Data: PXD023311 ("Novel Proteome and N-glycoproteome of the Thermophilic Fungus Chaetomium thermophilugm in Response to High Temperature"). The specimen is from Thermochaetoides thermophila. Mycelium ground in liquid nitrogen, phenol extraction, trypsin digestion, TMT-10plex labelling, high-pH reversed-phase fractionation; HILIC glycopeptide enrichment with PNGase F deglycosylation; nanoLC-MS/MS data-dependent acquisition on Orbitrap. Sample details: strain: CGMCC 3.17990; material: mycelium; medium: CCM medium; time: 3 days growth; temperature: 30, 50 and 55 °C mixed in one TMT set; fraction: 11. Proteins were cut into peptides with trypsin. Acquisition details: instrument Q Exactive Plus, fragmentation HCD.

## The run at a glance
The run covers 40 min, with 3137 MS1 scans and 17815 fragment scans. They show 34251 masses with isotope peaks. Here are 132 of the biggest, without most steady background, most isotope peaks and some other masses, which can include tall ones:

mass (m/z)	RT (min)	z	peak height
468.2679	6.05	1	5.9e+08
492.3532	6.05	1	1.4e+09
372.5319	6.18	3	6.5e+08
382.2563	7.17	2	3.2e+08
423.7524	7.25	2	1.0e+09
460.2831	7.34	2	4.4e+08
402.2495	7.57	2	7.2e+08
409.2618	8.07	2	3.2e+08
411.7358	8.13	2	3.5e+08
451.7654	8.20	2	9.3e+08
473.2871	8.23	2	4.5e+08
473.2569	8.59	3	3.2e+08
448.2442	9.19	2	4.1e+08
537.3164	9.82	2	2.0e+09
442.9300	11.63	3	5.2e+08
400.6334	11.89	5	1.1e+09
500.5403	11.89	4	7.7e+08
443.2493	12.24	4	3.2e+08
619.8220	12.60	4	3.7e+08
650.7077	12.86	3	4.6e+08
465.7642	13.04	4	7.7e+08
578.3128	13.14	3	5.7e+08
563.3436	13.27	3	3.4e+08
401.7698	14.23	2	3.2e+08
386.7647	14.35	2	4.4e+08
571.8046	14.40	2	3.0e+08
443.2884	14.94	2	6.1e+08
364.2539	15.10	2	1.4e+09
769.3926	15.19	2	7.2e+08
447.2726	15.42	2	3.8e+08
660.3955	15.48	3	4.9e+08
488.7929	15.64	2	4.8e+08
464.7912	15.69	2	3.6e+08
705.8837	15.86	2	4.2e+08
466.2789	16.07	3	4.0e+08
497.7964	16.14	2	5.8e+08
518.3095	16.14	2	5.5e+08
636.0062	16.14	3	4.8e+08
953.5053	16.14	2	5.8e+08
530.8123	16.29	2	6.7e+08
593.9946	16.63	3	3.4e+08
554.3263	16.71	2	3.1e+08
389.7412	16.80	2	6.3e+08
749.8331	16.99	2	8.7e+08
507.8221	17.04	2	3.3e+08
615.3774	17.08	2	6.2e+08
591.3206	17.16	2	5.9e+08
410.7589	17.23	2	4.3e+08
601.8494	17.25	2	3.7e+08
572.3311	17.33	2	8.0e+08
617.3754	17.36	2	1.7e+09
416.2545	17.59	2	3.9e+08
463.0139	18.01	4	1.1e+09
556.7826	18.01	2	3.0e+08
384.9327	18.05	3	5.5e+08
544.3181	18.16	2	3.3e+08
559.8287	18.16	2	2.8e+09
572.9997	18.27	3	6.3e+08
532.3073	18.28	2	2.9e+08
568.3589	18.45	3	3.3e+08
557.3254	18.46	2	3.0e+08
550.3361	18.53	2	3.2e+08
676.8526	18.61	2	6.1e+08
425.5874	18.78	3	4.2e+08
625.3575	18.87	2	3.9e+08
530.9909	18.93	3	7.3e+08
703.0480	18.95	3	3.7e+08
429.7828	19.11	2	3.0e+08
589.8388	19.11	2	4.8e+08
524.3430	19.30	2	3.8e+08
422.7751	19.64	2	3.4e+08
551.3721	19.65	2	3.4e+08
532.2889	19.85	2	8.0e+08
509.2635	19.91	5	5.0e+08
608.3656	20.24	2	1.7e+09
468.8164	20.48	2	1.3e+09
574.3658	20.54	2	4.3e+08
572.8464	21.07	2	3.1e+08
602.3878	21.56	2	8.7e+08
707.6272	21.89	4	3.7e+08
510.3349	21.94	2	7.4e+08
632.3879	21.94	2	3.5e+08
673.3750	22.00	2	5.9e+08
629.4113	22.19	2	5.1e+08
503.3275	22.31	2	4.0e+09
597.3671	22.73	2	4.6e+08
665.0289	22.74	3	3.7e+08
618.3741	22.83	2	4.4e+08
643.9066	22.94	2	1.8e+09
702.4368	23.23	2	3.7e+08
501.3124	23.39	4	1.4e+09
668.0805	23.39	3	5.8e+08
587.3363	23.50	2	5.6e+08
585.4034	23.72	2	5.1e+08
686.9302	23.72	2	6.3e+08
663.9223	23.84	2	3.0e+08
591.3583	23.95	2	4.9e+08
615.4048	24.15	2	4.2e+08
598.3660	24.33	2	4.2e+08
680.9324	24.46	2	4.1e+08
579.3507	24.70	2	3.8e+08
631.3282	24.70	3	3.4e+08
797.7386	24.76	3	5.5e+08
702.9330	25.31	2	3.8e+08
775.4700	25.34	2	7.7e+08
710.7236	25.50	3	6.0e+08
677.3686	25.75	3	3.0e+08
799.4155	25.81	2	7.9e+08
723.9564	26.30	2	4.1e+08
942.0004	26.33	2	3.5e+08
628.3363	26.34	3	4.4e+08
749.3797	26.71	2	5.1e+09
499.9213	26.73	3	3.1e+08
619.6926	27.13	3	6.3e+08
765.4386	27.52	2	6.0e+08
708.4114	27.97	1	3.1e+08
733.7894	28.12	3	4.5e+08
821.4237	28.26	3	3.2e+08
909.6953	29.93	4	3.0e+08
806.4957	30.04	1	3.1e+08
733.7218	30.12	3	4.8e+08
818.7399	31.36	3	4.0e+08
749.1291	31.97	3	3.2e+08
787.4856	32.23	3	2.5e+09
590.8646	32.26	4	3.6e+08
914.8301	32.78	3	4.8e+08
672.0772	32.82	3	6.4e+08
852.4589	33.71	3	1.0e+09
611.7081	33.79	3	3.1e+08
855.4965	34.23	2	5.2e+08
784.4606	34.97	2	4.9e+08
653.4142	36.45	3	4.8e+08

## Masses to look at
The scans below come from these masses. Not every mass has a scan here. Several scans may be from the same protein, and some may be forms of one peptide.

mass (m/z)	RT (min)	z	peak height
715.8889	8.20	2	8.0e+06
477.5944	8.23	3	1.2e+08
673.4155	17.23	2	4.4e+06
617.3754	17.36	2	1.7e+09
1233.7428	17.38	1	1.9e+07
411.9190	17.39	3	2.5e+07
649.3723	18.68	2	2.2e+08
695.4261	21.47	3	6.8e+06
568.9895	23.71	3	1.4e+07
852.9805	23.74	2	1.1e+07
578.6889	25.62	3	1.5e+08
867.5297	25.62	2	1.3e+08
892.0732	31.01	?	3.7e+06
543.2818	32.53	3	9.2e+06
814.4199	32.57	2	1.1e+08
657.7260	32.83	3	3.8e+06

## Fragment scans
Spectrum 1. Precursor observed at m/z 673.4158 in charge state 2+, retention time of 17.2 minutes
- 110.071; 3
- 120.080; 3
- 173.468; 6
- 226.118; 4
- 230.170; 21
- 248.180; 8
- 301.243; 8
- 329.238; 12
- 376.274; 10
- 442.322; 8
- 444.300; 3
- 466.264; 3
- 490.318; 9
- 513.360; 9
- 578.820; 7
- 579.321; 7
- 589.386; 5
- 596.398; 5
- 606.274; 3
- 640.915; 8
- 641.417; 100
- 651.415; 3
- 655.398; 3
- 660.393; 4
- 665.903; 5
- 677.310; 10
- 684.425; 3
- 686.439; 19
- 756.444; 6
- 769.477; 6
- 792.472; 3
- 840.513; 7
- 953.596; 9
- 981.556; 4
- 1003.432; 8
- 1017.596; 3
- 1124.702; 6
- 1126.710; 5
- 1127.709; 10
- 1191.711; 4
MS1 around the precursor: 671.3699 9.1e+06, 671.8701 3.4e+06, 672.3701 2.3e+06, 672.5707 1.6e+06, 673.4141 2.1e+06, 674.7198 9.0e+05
Suggested sequence: [+229.1629]-VLAM[+15.9949]PNVK[+229.1629]
Conf.: firm
Fragment assignments:
376.274: y1
589.386: y3
686.439: y4
1017.596: y7
329.238: b1
442.322: b2
513.360: b3
660.393: b4
769.477: y5-CH4SO
840.513: y6-CH4SO
953.596: y7-CH4SO
596.398: b4-CH4SO
301.243: a1
641.417: prec-CH4SO(2+)
230.170: intact tag

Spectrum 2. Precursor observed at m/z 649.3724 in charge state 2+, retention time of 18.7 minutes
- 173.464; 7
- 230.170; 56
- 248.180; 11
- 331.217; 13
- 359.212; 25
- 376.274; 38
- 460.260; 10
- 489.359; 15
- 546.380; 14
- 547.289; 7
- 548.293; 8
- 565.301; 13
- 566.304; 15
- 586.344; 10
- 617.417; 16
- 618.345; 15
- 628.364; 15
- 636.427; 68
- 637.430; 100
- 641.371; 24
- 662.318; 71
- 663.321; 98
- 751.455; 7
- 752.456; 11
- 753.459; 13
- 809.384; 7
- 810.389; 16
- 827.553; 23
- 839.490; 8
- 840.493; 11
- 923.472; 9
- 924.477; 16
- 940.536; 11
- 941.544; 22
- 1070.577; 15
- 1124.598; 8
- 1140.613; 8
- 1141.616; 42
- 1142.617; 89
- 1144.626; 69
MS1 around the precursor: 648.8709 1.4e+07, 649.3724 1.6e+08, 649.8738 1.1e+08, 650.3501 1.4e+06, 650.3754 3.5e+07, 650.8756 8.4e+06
Suggested sequence: no reliable match

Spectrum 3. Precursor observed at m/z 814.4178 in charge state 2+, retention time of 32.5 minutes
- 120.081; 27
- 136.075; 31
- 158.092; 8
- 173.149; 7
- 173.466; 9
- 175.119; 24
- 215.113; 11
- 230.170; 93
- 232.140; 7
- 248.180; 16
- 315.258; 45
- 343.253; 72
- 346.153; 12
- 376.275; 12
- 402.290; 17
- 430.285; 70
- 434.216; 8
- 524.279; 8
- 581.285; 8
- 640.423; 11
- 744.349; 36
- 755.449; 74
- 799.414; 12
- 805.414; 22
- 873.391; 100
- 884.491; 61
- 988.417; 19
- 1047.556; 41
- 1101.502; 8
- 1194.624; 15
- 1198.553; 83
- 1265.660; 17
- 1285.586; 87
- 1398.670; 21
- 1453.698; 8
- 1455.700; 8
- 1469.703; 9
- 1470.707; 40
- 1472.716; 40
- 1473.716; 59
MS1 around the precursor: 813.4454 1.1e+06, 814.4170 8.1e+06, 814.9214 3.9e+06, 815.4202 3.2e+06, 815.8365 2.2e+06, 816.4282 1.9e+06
Suggested sequence: [+229.1629]-LSPLDEYFAMGR
Conf.: firm
Fragment assignments:
175.119: y1
232.140: y2
434.216: y4
581.285: y5
744.349: y6
873.391: y7
988.417: y8
1101.502: y9
1198.553: y10
1285.586: y11
343.253: b1
430.285: b2
640.423: b4
755.449: b5
884.491: b6
1047.556: b7
1194.624: b8
1265.660: b9
158.092: y1-NH3
215.113: y2-NH3
346.153: y3-NH3
315.258: a1
402.290: a2
805.414: prec-H2O(2+)
120.081: imm(F)
136.075: imm(Y)
230.170: intact tag

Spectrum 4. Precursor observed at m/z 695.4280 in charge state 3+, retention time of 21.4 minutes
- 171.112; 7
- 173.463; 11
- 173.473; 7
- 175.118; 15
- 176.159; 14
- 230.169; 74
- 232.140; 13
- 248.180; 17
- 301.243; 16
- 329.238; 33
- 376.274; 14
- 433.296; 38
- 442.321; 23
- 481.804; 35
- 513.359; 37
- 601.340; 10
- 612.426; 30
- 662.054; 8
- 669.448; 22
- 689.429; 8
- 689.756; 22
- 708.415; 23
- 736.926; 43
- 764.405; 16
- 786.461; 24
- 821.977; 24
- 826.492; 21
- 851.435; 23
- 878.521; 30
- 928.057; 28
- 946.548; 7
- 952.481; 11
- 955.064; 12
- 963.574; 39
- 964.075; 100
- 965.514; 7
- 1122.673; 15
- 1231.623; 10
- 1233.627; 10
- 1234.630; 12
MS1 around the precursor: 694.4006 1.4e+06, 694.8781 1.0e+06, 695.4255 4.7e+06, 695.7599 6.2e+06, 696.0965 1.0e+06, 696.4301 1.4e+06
Suggested sequence: [+229.1629]-VLAVGPGALDK[+229.1629]D[+57.0215]GK[+229.1629]
Conf.: good
Fragment assignments:
376.274: y1
433.296: y2
481.804: y4(2+)
708.415: y9(2+)
736.926: y10(2+)
786.461: y11(2+)
821.977: y12(2+)
878.521: y13(2+)
329.238: b1
442.321: b2
513.359: b3
612.426: b4
669.448: b5
1122.673: b10
826.492: b12(2+)
301.243: a1
689.756: prec-NH3(3+)
171.112: internal AV
230.169: intact tag

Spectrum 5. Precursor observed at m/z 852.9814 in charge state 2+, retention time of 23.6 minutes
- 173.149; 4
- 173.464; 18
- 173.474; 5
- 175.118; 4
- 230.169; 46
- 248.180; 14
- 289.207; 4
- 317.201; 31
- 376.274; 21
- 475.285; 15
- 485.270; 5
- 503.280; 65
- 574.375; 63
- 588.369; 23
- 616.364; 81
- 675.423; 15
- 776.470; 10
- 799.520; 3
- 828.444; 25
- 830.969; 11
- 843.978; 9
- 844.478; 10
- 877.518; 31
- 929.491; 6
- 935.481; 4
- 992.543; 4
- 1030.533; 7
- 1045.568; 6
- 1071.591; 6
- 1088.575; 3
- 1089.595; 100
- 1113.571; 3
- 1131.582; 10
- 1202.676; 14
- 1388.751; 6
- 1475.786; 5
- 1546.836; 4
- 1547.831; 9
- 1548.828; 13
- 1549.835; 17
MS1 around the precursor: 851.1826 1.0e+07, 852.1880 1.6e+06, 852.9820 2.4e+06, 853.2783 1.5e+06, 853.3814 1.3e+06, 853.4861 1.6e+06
Suggested sequence: [+229.1629]-SWLPDTTTPTK[+229.1629]
Conf.: firm
Fragment assignments:
376.274: y1
574.375: y3
675.423: y4
776.470: y5
877.518: y6
992.543: y7
1089.595: y8
1202.676: y9
1388.751: y10
317.201: b1
503.280: b2
616.364: b3
828.444: b5
929.491: b6
1030.533: b7
1131.582: b8
1071.591: y8-H2O
485.270: b2-H2O
1113.571: b8-H2O
289.207: a1
475.285: a2
588.369: a3
843.978: prec-H2O(2+)
230.169: intact tag
844.478: prec-H2O(2+)+i

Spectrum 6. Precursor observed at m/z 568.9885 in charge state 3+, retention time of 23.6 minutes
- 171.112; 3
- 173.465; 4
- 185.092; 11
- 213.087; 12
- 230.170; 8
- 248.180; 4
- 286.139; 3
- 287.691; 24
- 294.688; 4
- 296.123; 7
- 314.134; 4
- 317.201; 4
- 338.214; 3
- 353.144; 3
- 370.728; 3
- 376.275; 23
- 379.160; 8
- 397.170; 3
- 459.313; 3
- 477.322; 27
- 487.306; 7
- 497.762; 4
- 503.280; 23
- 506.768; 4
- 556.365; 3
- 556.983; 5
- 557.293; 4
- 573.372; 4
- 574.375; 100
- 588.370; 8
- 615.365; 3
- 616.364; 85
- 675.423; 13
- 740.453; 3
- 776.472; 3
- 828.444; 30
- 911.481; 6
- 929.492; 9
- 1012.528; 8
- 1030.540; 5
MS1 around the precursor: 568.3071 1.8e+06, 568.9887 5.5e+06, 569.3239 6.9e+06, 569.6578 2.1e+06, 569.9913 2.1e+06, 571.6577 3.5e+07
The same neutral mass as scan 5, at another charge and at about the same time. Shared peaks include scan 5's b3, b5, b6, b7, y1, y3, y4 and y5.
Suggested sequence: [+229.1629]-SWLPDTTTPTK[+229.1629]
Conf.: firm
Fragment assignments:
376.275: y1
477.322: y2
574.375: y3
287.691: y3(2+)
675.423: y4
338.214: y4(2+)
776.472: y5
317.201: b1
503.280: b2
616.364: b3
828.444: b5
929.492: b6
1030.540: b7
459.313: y2-H2O
556.365: y3-H2O
911.481: b6-H2O
1012.528: b7-H2O
588.370: a3
185.092: internal PD-CO
213.087: internal PD
296.123: internal PDT-H2O
314.134: internal PDT
230.170: intact tag

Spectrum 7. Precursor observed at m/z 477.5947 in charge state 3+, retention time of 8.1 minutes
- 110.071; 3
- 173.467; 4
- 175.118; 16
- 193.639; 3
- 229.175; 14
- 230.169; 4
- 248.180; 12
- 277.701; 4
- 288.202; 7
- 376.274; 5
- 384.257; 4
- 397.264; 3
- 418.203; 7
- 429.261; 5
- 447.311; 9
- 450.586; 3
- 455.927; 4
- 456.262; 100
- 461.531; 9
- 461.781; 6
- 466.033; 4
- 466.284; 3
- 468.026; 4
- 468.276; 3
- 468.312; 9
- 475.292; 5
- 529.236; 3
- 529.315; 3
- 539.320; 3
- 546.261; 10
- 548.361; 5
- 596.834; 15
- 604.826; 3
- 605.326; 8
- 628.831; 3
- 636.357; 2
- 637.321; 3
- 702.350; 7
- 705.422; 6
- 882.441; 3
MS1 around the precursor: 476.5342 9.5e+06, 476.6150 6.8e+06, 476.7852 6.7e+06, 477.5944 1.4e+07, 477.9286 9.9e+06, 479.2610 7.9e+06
Suggested sequence: [+229.1629]-RVPM[+15.9949]GVQAGDR
Conf.: firm
Fragment assignments:
175.118: y1
418.203: y4
546.261: y5
702.350: y7
193.639: b1(2+)
628.831: b10(2+)
529.236: y5-NH3
882.441: y9-CH4SO
468.312: b2-NH3
456.262: prec-CH4SO(3+)
230.169: intact tag

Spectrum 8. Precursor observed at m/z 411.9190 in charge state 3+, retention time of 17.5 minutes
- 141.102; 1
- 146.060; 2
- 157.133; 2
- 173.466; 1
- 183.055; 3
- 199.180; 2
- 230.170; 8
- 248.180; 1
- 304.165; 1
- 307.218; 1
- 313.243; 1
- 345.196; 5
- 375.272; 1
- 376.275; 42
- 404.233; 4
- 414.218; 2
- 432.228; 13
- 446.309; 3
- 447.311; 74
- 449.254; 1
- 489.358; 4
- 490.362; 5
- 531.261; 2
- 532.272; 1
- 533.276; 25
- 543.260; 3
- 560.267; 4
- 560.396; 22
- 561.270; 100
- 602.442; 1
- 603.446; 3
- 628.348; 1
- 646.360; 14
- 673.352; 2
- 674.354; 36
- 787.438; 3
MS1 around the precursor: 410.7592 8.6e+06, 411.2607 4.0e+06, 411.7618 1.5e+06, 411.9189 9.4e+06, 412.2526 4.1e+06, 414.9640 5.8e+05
Suggested sequence: [+229.1629]-DSEILAK[+229.1629]
Conf.: firm
Fragment assignments:
376.275: y1
447.311: y2
560.396: y3
345.196: b1
432.228: b2
561.270: b3
674.354: b4
787.438: b5
414.218: b2-H2O
543.260: b3-H2O
404.233: a2
533.276: a3
646.360: a4
230.170: intact tag

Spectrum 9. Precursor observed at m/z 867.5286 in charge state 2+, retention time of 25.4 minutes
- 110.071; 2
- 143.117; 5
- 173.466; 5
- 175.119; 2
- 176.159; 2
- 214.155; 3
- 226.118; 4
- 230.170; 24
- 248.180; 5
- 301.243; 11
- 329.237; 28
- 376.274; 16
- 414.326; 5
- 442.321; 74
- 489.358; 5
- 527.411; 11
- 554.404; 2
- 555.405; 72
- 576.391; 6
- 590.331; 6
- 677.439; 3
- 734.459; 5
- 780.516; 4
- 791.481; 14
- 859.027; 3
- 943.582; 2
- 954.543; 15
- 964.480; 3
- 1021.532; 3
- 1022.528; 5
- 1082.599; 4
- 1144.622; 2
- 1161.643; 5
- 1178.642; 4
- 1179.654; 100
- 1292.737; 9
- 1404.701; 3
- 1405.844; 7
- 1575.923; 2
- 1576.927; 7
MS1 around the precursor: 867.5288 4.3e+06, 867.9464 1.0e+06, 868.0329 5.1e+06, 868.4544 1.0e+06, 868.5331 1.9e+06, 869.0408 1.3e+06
Suggested sequence: [+229.1629]-VLIPQYGGTSIK[+229.1629]
Conf.: firm
Fragment assignments:
376.274: y1
489.358: y2
576.391: y3
677.439: y4
734.459: y5
791.481: y6
954.543: y7
1082.599: y8
1179.654: y9
590.331: y9(2+)
1292.737: y10
329.237: b1
442.321: b2
555.405: b3
780.516: b5
943.582: b6
1161.643: y9-H2O
301.243: a1
414.326: a2
527.411: a3
226.118: internal PQ
230.170: intact tag

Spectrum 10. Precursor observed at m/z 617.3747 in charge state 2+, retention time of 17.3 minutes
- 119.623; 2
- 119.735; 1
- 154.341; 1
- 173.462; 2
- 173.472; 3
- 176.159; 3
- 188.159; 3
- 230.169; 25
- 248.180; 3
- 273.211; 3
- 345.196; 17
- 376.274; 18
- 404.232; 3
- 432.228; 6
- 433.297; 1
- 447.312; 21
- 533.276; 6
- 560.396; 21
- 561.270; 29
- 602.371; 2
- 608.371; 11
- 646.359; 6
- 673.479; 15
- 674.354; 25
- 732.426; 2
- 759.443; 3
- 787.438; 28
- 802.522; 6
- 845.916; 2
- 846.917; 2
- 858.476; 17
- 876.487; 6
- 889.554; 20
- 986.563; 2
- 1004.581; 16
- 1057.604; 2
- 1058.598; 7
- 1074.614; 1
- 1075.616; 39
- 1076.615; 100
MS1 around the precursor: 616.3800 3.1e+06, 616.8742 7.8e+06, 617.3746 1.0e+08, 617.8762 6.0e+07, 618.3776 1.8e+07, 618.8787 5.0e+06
The same neutral mass as scan 8, at another charge and at about the same time. Recurring here: scan 8's b1, b2, b3, b4, b5, y1, y2 and y3.
Suggested sequence: [+229.1629]-DSEILAK[+229.1629]
Conf.: firm
Fragment assignments:
376.274: y1
447.312: y2
560.396: y3
673.479: y4
802.522: y5
889.554: y6
345.196: b1
432.228: b2
561.270: b3
674.354: b4
787.438: b5
858.476: b6
404.232: a2
533.276: a3
646.359: a4
759.443: a5
608.371: prec-H2O(2+)
230.169: intact tag

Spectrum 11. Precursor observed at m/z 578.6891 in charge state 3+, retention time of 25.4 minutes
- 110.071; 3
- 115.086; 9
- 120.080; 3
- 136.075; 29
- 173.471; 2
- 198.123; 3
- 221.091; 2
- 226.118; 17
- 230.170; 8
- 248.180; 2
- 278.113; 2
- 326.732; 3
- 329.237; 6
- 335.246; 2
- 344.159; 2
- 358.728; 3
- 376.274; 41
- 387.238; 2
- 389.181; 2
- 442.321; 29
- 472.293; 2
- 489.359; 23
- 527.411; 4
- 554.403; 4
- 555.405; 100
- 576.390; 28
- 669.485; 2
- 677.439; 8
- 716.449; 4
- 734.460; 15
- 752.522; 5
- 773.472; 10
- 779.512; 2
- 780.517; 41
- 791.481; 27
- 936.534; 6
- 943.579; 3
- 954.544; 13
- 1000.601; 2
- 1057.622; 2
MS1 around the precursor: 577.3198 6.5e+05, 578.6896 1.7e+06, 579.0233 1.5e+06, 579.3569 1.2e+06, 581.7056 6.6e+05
Same neutral mass as scan 9, in a different charge state and at about the same time. Recurring here: that scan's b6, y1, y2, y3, y4, y5, y6 and y7.
Suggested sequence: [+229.1629]-VLIPQYGGTSIK[+229.1629]
Conf.: firm
Fragment assignments:
376.274: y1
489.359: y2
576.390: y3
677.439: y4
734.460: y5
791.481: y6
954.544: y7
329.237: b1
442.321: b2
555.405: b3
780.517: b5
943.579: b6
1000.601: b7
1057.622: b8
716.449: y5-H2O
358.728: y5-H2O(2+)
773.472: y6-H2O
387.238: y6-H2O(2+)
936.534: y7-H2O
527.411: a3
752.522: a5
198.123: internal PQ-CO
221.091: internal YG
226.118: internal PQ
278.113: internal YGG
389.181: internal PQY
136.075: imm(Y)
230.170: intact tag

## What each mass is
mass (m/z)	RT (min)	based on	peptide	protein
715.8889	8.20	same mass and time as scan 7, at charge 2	[+229.1629]-RVPM[+15.9949]GVQAGDR	Putative mitochondrial 10 kDa heat shock protein (G0S4L1)
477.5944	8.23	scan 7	[+229.1629]-RVPM[+15.9949]GVQAGDR	Putative mitochondrial 10 kDa heat shock protein (G0S4L1)
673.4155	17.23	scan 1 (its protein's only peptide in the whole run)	[+229.1629]-VLAM[+15.9949]PNVK[+229.1629]	Thiamine thiazole synthase (G0S2G6) (rests on one peptide)
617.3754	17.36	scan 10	[+229.1629]-DSEILAK[+229.1629]	Putative mitochondrial 10 kDa heat shock protein (G0S4L1)
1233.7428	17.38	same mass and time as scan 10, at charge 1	[+229.1629]-DSEILAK[+229.1629]	Putative mitochondrial 10 kDa heat shock protein (G0S4L1)
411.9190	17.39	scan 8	[+229.1629]-DSEILAK[+229.1629]	Putative mitochondrial 10 kDa heat shock protein (G0S4L1)
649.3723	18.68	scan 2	unknown	-
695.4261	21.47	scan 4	[+229.1629]-VLAVGPGALDK[+229.1629]D[+57.0215]GK[+229.1629]	Putative mitochondrial 10 kDa heat shock protein (G0S4L1)
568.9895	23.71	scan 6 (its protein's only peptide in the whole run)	[+229.1629]-SWLPDTTTPTK[+229.1629]	Serine hydrolase-like protein (G0S7J3) (rests on one peptide)
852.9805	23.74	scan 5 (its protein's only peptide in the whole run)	[+229.1629]-SWLPDTTTPTK[+229.1629]	Serine hydrolase-like protein (G0S7J3) (rests on one peptide)
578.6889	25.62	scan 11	[+229.1629]-VLIPQYGGTSIK[+229.1629]	Putative mitochondrial 10 kDa heat shock protein (G0S4L1)
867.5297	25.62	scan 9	[+229.1629]-VLIPQYGGTSIK[+229.1629]	Putative mitochondrial 10 kDa heat shock protein (G0S4L1)
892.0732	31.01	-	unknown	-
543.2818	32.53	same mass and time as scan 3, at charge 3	[+229.1629]-LSPLDEYFAMGR	5-methyltetrahydropteroyltriglutamate--homocysteine S-methyltransferase (G0S4R4)
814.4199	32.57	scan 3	[+229.1629]-LSPLDEYFAMGR	5-methyltetrahydropteroyltriglutamate--homocysteine S-methyltransferase (G0S4R4)
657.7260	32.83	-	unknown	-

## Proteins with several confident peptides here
- Scans 4, 7, 8, 9, 10 and 11: 4 peptides of Putative mitochondrial 10 kDa heat shock protein (CTHT_0031390, G0S4L1, Chaetomium thermophilum). These scans cover residues 49-85 and 96-102 of its 105 residues.